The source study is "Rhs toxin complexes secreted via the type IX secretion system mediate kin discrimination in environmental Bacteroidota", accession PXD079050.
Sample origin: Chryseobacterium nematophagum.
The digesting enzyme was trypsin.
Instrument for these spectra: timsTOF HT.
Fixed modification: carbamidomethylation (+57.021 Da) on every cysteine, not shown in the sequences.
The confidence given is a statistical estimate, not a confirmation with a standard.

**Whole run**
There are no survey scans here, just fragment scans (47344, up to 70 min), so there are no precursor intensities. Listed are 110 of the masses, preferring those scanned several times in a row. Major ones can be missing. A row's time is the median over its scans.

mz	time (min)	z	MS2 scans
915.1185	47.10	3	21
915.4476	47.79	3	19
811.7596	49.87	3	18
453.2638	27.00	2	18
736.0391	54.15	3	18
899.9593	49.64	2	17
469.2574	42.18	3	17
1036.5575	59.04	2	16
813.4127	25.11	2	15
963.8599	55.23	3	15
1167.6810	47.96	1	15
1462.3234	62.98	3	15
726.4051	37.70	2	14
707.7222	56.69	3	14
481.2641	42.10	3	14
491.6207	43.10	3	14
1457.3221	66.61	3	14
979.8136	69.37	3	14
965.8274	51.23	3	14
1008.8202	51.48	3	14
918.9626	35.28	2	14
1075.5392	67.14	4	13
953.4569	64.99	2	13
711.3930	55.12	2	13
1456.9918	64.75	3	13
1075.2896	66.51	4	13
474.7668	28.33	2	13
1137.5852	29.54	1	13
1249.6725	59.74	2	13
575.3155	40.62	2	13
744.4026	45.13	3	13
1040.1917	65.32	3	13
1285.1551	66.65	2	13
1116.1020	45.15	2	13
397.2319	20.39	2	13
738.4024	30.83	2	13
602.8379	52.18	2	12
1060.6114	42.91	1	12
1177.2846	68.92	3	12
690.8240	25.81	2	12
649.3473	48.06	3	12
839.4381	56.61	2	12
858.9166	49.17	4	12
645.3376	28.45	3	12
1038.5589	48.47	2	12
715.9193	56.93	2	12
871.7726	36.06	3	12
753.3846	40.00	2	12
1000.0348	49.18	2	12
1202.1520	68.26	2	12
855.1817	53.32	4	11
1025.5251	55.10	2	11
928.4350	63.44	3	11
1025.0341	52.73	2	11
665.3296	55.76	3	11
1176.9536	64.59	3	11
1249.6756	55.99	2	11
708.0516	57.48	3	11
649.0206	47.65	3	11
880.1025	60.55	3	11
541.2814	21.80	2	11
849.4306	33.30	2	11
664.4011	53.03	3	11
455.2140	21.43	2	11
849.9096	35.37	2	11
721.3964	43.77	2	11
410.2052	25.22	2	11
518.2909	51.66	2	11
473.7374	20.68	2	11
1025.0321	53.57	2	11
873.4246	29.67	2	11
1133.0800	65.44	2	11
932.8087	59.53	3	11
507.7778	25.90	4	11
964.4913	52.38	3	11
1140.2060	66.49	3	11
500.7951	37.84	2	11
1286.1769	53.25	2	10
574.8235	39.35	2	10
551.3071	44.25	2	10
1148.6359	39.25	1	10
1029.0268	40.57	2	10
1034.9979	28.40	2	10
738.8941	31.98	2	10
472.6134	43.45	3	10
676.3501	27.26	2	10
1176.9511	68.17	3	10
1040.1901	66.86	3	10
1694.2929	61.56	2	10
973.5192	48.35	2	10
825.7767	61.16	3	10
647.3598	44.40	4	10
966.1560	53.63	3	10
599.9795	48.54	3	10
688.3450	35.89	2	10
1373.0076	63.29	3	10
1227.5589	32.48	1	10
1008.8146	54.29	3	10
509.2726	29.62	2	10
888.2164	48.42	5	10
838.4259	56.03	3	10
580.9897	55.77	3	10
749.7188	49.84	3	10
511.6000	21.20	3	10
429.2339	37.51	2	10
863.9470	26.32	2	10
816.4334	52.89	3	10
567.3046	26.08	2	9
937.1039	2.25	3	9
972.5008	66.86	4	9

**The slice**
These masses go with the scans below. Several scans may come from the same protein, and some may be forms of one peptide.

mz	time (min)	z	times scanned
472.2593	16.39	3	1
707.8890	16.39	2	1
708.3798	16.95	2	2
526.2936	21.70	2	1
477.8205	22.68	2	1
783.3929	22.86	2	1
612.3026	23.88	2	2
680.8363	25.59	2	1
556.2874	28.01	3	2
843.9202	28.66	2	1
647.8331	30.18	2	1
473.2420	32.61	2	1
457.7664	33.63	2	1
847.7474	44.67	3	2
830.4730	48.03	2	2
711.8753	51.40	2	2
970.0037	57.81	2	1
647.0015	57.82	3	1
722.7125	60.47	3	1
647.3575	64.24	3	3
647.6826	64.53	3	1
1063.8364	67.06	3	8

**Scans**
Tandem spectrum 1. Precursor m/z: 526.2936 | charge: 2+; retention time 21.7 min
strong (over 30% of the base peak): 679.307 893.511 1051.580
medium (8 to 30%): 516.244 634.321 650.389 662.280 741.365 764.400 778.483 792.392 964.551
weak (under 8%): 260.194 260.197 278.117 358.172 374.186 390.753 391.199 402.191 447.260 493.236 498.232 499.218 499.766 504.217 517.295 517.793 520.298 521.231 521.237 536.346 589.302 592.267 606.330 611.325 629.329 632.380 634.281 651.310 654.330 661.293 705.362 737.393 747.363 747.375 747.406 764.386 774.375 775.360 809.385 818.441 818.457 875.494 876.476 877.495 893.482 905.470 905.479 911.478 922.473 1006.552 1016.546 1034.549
Assignments: y2 at 260.197, DKN internal at 358.172, NYI internal at 391.199, y7(2+) at 447.260, b5-H2O at 498.232, b5-NH3 at 499.218, b5 at 516.244, DKNY internal at 521.237, y4 at 536.346, y5 at 650.389, a6 at 651.310, b6-H2O at 661.293, b6-NH3 at 662.280, b6 at 679.307, a7 at 764.400, b7-H2O at 774.375, b7-NH3 at 775.360, y6 at 778.483, b7 at 792.392, y7-H2O at 875.494, y7 at 893.511, b8 at 905.470, y8 at 964.551, precursor at 1051.580
Proposed peptide: SADKNYILK
Estimated confidence: 99%

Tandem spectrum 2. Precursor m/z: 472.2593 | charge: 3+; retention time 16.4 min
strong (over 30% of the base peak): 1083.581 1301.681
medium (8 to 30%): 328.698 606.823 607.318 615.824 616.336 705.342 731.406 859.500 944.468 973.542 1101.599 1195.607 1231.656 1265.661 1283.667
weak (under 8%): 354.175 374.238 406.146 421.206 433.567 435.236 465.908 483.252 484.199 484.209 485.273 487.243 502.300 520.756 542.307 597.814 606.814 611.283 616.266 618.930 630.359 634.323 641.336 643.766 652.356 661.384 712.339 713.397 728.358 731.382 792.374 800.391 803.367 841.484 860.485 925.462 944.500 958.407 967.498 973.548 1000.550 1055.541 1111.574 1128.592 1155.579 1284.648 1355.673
Assignments: y3 at 374.238, y4-NH3 at 485.273, y4 at 502.300, y9-H2O(2+) at 542.307, y10-H2O(2+) at 606.823, y10-NH3(2+) at 607.318, y10(2+) at 615.824, y5 at 630.359, y6-H2O at 713.397, y6 at 731.406, y7-H2O at 841.484, y7 at 859.500, y8 at 973.542, y9-H2O at 1083.581, y9 at 1101.599, y11-H2O at 1283.667, y11-NH3 at 1284.648, y11 at 1301.681
Proposed peptide: LAEQNKTQQQVK
Estimated confidence: 99%

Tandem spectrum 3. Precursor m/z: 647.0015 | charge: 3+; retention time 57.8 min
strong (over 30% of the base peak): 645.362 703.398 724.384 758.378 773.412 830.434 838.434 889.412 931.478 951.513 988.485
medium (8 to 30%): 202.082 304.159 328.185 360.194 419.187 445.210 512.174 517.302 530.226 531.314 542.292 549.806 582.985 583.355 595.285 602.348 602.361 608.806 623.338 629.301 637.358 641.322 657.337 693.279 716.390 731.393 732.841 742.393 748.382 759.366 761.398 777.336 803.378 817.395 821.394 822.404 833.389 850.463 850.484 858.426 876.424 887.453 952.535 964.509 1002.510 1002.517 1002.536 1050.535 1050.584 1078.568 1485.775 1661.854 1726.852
Assignments: b3 at 360.194, PTEAM internal at 530.226, y5 at 623.338, precursor-NH3(3+) at 641.322, y6 at 724.384, b7 at 758.378, y7-NH3 at 821.394, y7 at 838.434, b8 at 889.412, y8 at 951.513, b9 at 988.485, y9 at 1050.584, y15 at 1726.852
Proposed peptide: VIM[+15.9949]PTEAMVLNTFESIK
Estimated confidence: 98%
Apparently also in the isolation window: FLNDFTTVATGGAILDER, 3+, precursor 647.33. Ions: y2 at 304.159, y3 at 419.187, y6 at 716.390, y7 at 773.412, y8 at 830.434, y9 at 931.478, y10 at 1002.517

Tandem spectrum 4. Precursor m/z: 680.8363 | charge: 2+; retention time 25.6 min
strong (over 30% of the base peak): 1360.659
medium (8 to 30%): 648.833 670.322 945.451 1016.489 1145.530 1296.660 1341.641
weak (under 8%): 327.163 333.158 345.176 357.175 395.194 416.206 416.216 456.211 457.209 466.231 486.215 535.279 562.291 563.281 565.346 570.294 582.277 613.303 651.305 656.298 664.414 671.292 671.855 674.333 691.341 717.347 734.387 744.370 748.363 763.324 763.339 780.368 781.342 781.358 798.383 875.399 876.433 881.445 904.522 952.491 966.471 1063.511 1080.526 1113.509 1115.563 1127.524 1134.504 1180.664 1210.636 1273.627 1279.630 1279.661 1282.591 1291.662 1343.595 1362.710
Assignments: b3-H2O at 327.163, FQG internal at 333.158, b3 at 345.176, y3 at 395.194, b4 at 416.216, y4 at 466.231, b5 at 563.281, y5 at 613.303, precursor-CH4SO(2+) at 648.833, y6 at 670.322, b6 at 691.341, y7-CH4SO at 734.387, b7 at 748.363, y7-H2O at 780.368, y7-NH3 at 781.358, y7 at 798.383, y8 at 945.451, y9-CH4SO at 952.491, b9 at 966.471, y9 at 1016.489, b10 at 1113.509, y10-H2O at 1127.524, y10 at 1145.530, y11 at 1273.627, precursor at 1360.659
Proposed peptide: SKEAFQGFAM[+15.9949]TK
Estimated confidence: 99%

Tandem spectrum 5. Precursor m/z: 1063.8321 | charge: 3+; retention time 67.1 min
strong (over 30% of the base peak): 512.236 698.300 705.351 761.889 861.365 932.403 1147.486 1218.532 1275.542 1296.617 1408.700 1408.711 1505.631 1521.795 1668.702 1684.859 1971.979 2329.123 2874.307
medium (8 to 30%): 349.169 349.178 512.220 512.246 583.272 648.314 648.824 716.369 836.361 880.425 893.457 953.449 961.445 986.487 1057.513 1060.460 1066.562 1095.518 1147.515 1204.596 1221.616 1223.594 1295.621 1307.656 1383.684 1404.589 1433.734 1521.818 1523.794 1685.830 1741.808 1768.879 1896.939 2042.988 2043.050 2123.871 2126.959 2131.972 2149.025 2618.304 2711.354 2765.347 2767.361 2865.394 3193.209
Assignments: no assignments
Proposed peptide: unidentified
Several fragments fit a peptide of similar m/z: LTTPYGTFNTQAIIYTQGASQAYDAYDSK, 3+, precursor 1063.51. Ions: y3 at 349.169, y4 at 512.236, y5 at 583.272, y6 at 698.300, y7 at 861.365, y8 at 932.403, y9 at 1060.460, y10 at 1147.486, y11 at 1218.532, y12 at 1275.542, b12 at 1295.621, b13 at 1408.711, b14 at 1521.795, b15 at 1684.859

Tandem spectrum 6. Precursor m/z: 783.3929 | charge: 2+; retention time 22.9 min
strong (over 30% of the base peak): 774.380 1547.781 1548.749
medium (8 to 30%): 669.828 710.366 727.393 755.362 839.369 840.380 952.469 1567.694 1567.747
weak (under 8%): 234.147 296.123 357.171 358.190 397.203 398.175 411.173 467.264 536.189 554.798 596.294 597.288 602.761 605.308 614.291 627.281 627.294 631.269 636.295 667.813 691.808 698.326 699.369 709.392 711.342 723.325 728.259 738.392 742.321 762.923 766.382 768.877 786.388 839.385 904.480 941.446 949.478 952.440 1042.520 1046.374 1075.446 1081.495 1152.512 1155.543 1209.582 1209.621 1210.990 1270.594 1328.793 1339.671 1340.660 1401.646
Assignments: y2 at 234.147, b3 at 357.171, y3 at 397.203, b4-H2O at 467.264, b5-H2O at 596.294, b5-NH3 at 597.288, y10(2+) at 605.308, y5 at 627.294, y11(2+) at 669.828, b6-H2O at 709.392, b6-NH3 at 710.366, b6 at 727.393, y6 at 742.321, precursor-H2O(2+) at 774.380, y7 at 839.385, y8 at 952.469, y9 at 1081.495, b10-NH3 at 1152.512, y10 at 1209.582, b12-H2O at 1401.646
Proposed peptide: QVEKELPDTEYSK
Estimated confidence: 99%

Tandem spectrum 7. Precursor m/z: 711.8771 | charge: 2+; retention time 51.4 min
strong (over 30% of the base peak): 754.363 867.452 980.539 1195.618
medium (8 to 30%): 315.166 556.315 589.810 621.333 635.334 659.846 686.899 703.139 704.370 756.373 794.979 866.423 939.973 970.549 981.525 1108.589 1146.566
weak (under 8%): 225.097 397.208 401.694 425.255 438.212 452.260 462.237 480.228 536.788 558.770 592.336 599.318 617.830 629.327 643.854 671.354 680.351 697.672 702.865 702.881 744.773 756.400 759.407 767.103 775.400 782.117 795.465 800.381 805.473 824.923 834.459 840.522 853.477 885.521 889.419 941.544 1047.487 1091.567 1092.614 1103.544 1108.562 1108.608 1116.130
Assignments: b3 at 315.166, y3 at 397.208, b5 at 556.315, precursor-H2O(2+) at 702.865, y6 at 754.363, y7 at 867.452, y8 at 980.539, y9-NH3 at 1091.567, y9 at 1108.589, y10 at 1195.618
Proposed peptide: NISQLIDELSYK
Estimated confidence: 99%

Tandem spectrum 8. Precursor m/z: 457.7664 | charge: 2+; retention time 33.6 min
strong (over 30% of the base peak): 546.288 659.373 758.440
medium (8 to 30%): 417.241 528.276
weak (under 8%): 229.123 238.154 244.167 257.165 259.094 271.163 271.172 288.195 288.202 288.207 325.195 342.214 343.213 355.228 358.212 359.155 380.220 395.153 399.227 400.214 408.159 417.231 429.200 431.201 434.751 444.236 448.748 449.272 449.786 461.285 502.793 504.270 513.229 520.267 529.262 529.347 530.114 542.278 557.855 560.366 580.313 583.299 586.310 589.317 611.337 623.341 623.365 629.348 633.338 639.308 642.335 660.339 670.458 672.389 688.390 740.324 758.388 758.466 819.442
Assignments: b3-H2O at 238.154, EE internal at 259.094, y2 at 288.202, y3-NH3 at 400.214, y3 at 417.241, y4-H2O at 528.276, y4-NH3 at 529.262, y4 at 546.288, y5 at 659.373, y6 at 758.440
Proposed peptide: GVVLEELR
Estimated confidence: 99%

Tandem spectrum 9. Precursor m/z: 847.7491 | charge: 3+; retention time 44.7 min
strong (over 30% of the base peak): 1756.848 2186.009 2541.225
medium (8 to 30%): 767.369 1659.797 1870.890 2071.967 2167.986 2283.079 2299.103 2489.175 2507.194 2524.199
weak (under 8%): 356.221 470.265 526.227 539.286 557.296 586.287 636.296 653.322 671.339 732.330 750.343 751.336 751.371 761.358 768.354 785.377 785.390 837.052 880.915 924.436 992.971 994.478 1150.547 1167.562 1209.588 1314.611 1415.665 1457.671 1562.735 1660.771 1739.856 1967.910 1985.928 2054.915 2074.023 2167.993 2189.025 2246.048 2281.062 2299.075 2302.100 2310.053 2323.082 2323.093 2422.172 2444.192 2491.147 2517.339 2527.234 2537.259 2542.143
Assignments: b3 at 356.221, b4 at 470.265, b5-H2O at 539.286, b5 at 557.296, b6-H2O at 653.322, b6 at 671.339, y7 at 761.358, b7-H2O at 767.369, b7-NH3 at 768.354, b7 at 785.377, y8 at 924.436, y18(2+) at 992.971, y11-NH3 at 1150.547, y11 at 1167.562, b11-H2O at 1209.588, y12 at 1314.611, y13 at 1415.665, y14 at 1562.735, y15 at 1659.797, y16 at 1756.848, y17 at 1870.890, y18-NH3 at 1967.910, y19-NH3 at 2054.915, y19 at 2071.967, y20-H2O at 2167.993, y20 at 2186.009, y21-H2O at 2281.062, y21 at 2299.075, precursor at 2541.225
Proposed peptide: ELINSNNPPFTFGSVYHGGTYAR
Estimated confidence: 99%

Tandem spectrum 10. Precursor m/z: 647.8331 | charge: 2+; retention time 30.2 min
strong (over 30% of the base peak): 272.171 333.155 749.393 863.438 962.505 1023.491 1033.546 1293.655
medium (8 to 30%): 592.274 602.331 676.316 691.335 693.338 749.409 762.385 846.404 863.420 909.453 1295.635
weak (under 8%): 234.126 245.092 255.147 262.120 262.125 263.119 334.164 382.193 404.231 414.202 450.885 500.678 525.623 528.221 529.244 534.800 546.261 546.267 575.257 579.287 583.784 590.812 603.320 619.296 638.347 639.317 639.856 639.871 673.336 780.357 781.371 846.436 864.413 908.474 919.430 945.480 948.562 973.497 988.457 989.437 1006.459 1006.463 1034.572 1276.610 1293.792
Assignments: a2 at 234.126, b2-NH3 at 245.092, y2-NH3 at 255.147, b2 at 262.120, y2 at 272.171, b3 at 333.155, b5-NH3 at 529.244, b5 at 546.267, y10(2+) at 590.812, y5 at 602.331, precursor-NH3(2+) at 639.317, b6-NH3 at 676.316, b6 at 693.338, y6 at 749.393, b7 at 780.357, y7-NH3 at 846.404, y7 at 863.438, b8 at 908.474, y8-NH3 at 945.480, y8 at 962.505, b9-NH3 at 1006.463, b9 at 1023.491, y9 at 1033.546
Proposed peptide: NFAVNFSKDPR
Estimated confidence: 99%

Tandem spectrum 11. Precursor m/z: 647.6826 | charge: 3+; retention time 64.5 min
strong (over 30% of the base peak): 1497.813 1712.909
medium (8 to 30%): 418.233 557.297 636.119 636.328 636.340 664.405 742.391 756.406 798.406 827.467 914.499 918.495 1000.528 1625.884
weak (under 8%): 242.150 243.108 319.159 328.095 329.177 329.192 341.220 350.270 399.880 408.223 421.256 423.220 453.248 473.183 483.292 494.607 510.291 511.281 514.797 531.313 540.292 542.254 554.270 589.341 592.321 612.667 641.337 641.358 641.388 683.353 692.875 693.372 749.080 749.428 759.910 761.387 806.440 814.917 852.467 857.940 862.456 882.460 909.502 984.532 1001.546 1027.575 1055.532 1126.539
Assignments: QL internal at 242.150, y3 at 423.220, b5 at 557.297, y10(2+) at 636.328, y5 at 664.405, y11(2+) at 692.875, y11(2+) M+1 at 693.372, y12(2+) at 749.428, b13(2+) at 759.910, y6 at 827.467, y7 at 914.499, y8 at 1027.575, y12 at 1497.813, y13 at 1625.884, y14 at 1712.909
Proposed peptide: N[+0.9840]ISQLIDELSYKLEFK
Estimated confidence: 50%
Runners-up: NISQ[+0.9840]LIDELSYKLEFK [25%]; NISQLIDELSYKLEFK at M+1 [20%]

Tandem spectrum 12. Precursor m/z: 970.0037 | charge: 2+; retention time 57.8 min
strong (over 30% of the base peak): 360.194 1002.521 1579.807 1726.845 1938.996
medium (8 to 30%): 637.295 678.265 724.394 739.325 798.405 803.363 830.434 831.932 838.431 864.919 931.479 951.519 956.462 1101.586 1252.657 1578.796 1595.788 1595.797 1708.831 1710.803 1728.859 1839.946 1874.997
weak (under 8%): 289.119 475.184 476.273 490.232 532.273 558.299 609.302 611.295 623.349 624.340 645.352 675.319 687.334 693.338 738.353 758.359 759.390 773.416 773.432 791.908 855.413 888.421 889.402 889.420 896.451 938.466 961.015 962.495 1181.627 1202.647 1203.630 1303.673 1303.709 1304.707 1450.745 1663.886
The same neutral mass as scan 3, in a different charge state and at about the same time. Recurring here: scan 3's b3, b8, y5, y6, y7, y8 and y15.
Assignments: b3 at 360.194, M[+15.9949]PTE internal at 475.184, y4 at 476.273, b5 at 558.299, y5 at 623.349, b6 at 687.334, y6 at 724.394, y7 at 838.431, y15-NH3(2+) at 855.413, b8 at 889.420, y8 at 951.519, b10 at 1101.586, y10 at 1181.627, y11 at 1252.657, y14 at 1579.807, y15-H2O at 1708.831, y15 at 1726.845, y16 at 1839.946, precursor at 1938.996
Proposed peptide: VIM[+15.9949]PTEAMVLNTFESIK
Estimated confidence: 99%
Apparently also in the isolation window: FLNDFTTVATGGAILDER, 2+, precursor 970.49. Ions: b4 at 490.232, y4 at 532.273, b6 at 738.353, y7 at 773.416, y8 at 830.434, b8 at 938.466, y10 at 1002.521, y12 at 1202.647

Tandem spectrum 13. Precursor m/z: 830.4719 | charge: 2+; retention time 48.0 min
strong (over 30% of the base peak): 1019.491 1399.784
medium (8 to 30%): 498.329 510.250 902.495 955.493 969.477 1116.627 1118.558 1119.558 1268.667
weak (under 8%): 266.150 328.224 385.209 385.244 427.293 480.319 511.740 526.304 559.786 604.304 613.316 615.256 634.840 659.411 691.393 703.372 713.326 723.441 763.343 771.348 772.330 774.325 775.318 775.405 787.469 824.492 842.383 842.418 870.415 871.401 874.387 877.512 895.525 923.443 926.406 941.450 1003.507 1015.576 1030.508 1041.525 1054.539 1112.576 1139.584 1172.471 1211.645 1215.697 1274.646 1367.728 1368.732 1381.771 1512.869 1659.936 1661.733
Assignments: PSVT internal at 385.209, y4-NH3 at 427.293, b5-H2O at 526.304, PSVTLD internal at 613.316, y6 at 659.411, y13-H2O(2+) at 691.393, y7 at 787.469, y8 at 902.495, y9 at 1015.576, y10 at 1116.627, y11 at 1215.697, y13-H2O at 1381.771, y13 at 1399.784, y14 at 1512.869, precursor at 1659.936
Proposed peptide: FLPSVTLDQTNAIIK
Estimated confidence: 99%
Apparently also in the isolation window: TLIVAPQTAGCVGVVPM[+15.9949]QCLQVK, 3+, precursor 829.11. Ions: b3 at 328.224, b5 at 498.329, b7 at 723.441, b8 at 824.492, b9 at 895.525, b11 at 1112.576, b12 at 1211.645, b13 at 1268.667

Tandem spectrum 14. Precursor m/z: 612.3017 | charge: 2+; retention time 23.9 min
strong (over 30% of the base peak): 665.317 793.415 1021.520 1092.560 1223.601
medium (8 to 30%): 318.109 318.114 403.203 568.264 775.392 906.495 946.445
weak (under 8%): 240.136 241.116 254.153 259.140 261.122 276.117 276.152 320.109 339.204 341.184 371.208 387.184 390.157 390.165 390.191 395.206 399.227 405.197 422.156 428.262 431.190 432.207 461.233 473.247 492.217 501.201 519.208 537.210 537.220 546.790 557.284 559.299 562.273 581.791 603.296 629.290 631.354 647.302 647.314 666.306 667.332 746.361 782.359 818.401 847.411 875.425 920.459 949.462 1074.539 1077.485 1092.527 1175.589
Assignments: PY internal at 261.122, y2 at 276.152, b3 at 318.114, y3-H2O at 387.184, PYE internal at 390.165, a4 at 403.203, y3 at 405.197, YEE internal at 422.156, b4 at 431.190, PYEE internal at 519.208, y9(2+) at 546.790, b5 at 559.299, y4 at 568.264, precursor-H2O(2+) at 603.296, y5-H2O at 647.302, y5 at 665.317, y6-H2O at 775.392, y6 at 793.415, y7 at 906.495, y8 at 1021.520, y9-H2O at 1074.539, b9 at 1077.485, y9 at 1092.560, precursor at 1223.601
Proposed peptide: MADLKPYEEK
Estimated confidence: 99%

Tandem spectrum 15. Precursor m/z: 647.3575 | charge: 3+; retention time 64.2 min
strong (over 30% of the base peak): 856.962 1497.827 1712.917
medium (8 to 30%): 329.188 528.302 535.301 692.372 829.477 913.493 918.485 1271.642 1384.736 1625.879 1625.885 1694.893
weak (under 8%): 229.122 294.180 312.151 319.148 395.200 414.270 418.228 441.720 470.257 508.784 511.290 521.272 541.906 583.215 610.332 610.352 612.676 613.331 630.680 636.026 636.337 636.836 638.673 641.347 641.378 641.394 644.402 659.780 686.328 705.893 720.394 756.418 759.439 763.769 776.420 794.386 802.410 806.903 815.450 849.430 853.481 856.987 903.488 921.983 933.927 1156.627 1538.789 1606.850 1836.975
Relative to scan 7, this peptide measures about 517.31 Da heavier. Moved by the same mass: that scan's y7 to 1384.736 (y11 here), y8 to 1497.827 (y12 here), y9 to 1625.879 (y13 here), y10 to 1712.917 (y14 here).
Assignments: y2 at 294.180, y10(2+) at 636.337, y10(2+) M+1 at 636.836, precursor-H2O(3+) at 641.347, y14(2+) at 856.962, y15(2+) at 913.493, y9 at 1156.627, y10 at 1271.642, y11 at 1384.736, y12 at 1497.827, y13 at 1625.879, y14-H2O at 1694.893, y14 at 1712.917
Proposed peptide: NISQLIDELSYKLEFK
Estimated confidence: 99%

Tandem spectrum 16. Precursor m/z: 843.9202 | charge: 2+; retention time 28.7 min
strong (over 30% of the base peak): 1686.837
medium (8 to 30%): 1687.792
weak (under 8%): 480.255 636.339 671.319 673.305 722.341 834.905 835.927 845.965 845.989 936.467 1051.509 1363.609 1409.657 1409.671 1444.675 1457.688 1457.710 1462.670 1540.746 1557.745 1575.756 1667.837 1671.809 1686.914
Assignments: y4 at 480.255, b5 at 636.339, precursor-H2O(2+) at 834.905, y8 at 936.467, y9 at 1051.509, y12 at 1457.688, y13-H2O at 1540.746, precursor at 1686.837
Proposed peptide: KTDYKDDEIVFSAR
Estimated confidence: 90%

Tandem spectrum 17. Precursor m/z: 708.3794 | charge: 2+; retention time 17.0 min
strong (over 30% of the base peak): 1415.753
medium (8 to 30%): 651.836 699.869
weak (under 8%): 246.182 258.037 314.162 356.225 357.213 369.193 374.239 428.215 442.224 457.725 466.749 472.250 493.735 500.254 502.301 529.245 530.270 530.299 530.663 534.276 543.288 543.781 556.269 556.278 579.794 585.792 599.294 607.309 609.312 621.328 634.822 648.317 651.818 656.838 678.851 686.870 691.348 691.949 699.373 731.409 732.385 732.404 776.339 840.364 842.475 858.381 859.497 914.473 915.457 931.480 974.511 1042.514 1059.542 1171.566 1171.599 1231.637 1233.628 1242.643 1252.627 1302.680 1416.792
Compared with scan 2, the neutral mass is about 0.99 Da heavier. Recurring here: scan 2's y3, y4, y6 and y7. Moved by the same mass: scan 2's y8 to 974.511, y11 to 1302.680.
Assignments: y2 at 246.182, y3-NH3 at 357.213, y3 at 374.239, b4 at 442.224, b8(2+) at 457.725, y4 at 502.301, y9-NH3(2+) at 543.288, b10(2+) at 585.792, y10-H2O(2+) at 607.309, y11(2+) at 651.836, precursor-H2O(2+) at 699.373, precursor-NH3(2+) at 699.869, y6 at 731.409, y7-NH3 at 842.475, y7 at 859.497, b8 at 914.473, y8 at 974.511, b9 at 1042.514, y10 at 1231.637, b11-NH3 at 1252.627, y11 at 1302.680, precursor at 1415.753
Proposed peptide: LAEQN[+0.9840]KTQQQVK
Estimated confidence: 50%
Runners-up: LAEQNKTQ[+0.9840]QQVK [45%]
The doubt is over which residue is modified.

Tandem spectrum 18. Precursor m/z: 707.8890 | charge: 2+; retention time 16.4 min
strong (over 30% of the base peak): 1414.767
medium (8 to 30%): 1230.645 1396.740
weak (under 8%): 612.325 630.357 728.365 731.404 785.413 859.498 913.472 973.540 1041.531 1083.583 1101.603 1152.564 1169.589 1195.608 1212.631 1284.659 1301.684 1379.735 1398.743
The same neutral mass as scan 2, at another charge and at about the same time. The peaks in common include that scan's y5, y6, y7, y8, y9 and y11.
Assignments: y5 at 630.357, y6 at 731.404, b7 at 785.413, y7 at 859.498, b8 at 913.472, y8 at 973.540, b9 at 1041.531, y9-H2O at 1083.583, y9 at 1101.603, b10-NH3 at 1152.564, b10 at 1169.589, y10-H2O at 1212.631, y10 at 1230.645, y11-NH3 at 1284.659, y11 at 1301.684, precursor at 1414.767
Proposed peptide: LAEQNKTQQQVK
Estimated confidence: 99%

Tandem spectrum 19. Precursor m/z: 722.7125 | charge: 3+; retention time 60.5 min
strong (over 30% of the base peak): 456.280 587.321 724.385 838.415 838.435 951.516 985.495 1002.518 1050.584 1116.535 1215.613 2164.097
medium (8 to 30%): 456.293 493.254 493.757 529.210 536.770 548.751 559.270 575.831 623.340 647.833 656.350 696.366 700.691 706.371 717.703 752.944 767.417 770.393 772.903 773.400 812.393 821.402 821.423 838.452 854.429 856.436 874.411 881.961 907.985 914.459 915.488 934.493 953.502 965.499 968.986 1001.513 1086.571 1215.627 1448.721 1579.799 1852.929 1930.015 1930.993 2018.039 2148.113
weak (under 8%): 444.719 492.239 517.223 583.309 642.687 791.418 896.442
Compared with scan 12, the neutral mass is about 227.12 Da heavier. Recurring here: that scan's y5, y6, y7, y8 and y14. Moved by the same mass: that scan's b3 to 587.321 (b5 here), b6 to 914.459 (b8 here), b8 to 1116.535 (b10 here).
Assignments: b4 at 456.280, b9(2+) at 493.254, b9(2+) M+1 at 493.757, b5 at 587.321, y5 at 623.340, b12-NH3(2+) at 656.350, y6-H2O at 706.371, y6 at 724.385, b7-H2O at 767.417, y7-NH3 at 821.402, y7 at 838.435, b8-H2O at 896.442, b8 at 914.459, y8-NH3 at 934.493, y8 at 951.516, y17-NH3(2+) at 953.502, b9 at 985.495, b18-H2O(2+) at 1001.513, y9 at 1050.584, b10 at 1116.535, b11 at 1215.613, y14 at 1579.799
Proposed peptide: DKVIMPTEAMVLNTFESIK
Estimated confidence: 99%

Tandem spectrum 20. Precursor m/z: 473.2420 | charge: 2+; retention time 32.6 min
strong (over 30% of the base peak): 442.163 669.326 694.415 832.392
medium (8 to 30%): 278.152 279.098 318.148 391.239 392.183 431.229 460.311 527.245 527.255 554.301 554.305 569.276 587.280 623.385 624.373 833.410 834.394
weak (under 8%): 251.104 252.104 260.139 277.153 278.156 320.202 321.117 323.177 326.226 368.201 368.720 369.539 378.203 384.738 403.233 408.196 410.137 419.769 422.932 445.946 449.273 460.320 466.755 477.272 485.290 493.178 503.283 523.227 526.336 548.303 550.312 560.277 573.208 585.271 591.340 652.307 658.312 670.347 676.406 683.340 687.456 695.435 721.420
Assignments: b2 at 277.153, y2 at 278.152, y3 at 391.239, b3 at 392.183, YIM internal at 408.196, YDY internal at 442.163, y4 at 554.301, y5-NH3 at 652.307, y5 at 669.326, y6 at 832.392
Proposed peptide: IYDYIMK
Estimated confidence: 99%

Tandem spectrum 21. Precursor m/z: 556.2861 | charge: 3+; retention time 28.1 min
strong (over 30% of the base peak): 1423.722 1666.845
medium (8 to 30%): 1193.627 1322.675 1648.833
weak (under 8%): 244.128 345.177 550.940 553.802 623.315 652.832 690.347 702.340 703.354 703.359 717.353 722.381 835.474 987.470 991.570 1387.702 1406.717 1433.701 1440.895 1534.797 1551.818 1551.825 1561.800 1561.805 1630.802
Assignments: b2 at 244.128, b3 at 345.177, y9(2+) at 553.802, y5 at 623.315, y11-H2O(2+) at 652.832, y12-H2O(2+) at 703.359, y6 at 722.381, y7 at 835.474, y8 at 991.570, y10 at 1193.627, y11 at 1322.675, y12 at 1423.722, y13-NH3 at 1534.797, y13 at 1551.818, precursor at 1666.845
Proposed peptide: DKTESDRLVGEYVR
Estimated confidence: 99%

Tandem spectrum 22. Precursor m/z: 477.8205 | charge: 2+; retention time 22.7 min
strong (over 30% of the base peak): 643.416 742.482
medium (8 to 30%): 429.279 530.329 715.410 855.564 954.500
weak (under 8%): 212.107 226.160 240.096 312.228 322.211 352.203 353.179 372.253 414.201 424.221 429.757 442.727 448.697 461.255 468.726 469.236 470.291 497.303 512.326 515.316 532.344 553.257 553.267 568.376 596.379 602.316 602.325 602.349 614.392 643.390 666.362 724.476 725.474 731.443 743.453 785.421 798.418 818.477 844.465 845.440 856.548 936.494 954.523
Assignments: b3 at 312.228, y6(2+) at 322.211, y4 at 429.279, y5 at 530.329, y6 at 643.416, y7-H2O at 724.476, y7 at 742.482, y8 at 855.564
Proposed peptide: VIVITGPKK
Estimated confidence: 99%

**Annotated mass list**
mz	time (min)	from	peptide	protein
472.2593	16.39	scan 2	LAEQNKTQQQVK	bamD
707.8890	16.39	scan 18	LAEQNKTQQQVK	bamD
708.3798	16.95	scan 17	LAEQN[+0.9840]KTQQQVK (site uncertain)	bamD
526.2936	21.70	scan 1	SADKNYILK	bamD
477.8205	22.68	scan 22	VIVITGPKK	Insulinase family protein (A0A3M7L9I9)
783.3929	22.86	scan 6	QVEKELPDTEYSK	bamD
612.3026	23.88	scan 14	MADLKPYEEK	Insulinase family protein (A0A3M7L9I9)
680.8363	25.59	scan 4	SKEAFQGFAM[+15.9949]TK	Insulinase family protein (A0A3M7L9I9)
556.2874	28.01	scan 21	DKTESDRLVGEYVR	Insulinase family protein (A0A3M7L9I9)
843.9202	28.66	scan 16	KTDYKDDEIVFSAR	Insulinase family protein (A0A3M7L9I9)
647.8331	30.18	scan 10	NFAVNFSKDPR	bamD
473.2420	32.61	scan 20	IYDYIMK	bamD
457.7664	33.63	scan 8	GVVLEELR	Insulinase family protein (A0A3M7L9I9)
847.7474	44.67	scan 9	ELINSNNPPFTFGSVYHGGTYAR	Insulinase family protein (A0A3M7L9I9)
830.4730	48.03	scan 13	FLPSVTLDQTNAIIK	Insulinase family protein (A0A3M7L9I9)
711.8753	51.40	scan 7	NISQLIDELSYK	bamD
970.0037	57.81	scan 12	VIM[+15.9949]PTEAMVLNTFESIK	Insulinase family protein (A0A3M7L9I9)
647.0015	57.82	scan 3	VIM[+15.9949]PTEAMVLNTFESIK	Insulinase family protein (A0A3M7L9I9)
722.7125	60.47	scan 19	DKVIMPTEAMVLNTFESIK	Insulinase family protein (A0A3M7L9I9)
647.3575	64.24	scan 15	NISQLIDELSYKLEFK	bamD
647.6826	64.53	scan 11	N[+0.9840]ISQLIDELSYKLEFK (modification uncertain)	bamD
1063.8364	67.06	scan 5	unlabelled	-

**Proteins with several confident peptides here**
- Scans 1, 2, 6, 7, 10, 11, 15, 17, 18 and 20: 7 peptides of Type IV secretion system putative lipoprotein virB7 (bamD, A0A3M7LGD4). These scans cover residues 27-35, 92-102, 150-165, 202-208, 235-247 and 288-299 of its 331 residues.
- Scans 3, 4, 8, 9, 12, 13, 14, 16, 19, 21 and 22: 10 peptides of Insulinase family protein (D1632_06190, A0A3M7L9I9). These scans cover residues 156-163, 316-350, 397-410, 431-445, 454-491 and 533-546 of its 952 residues.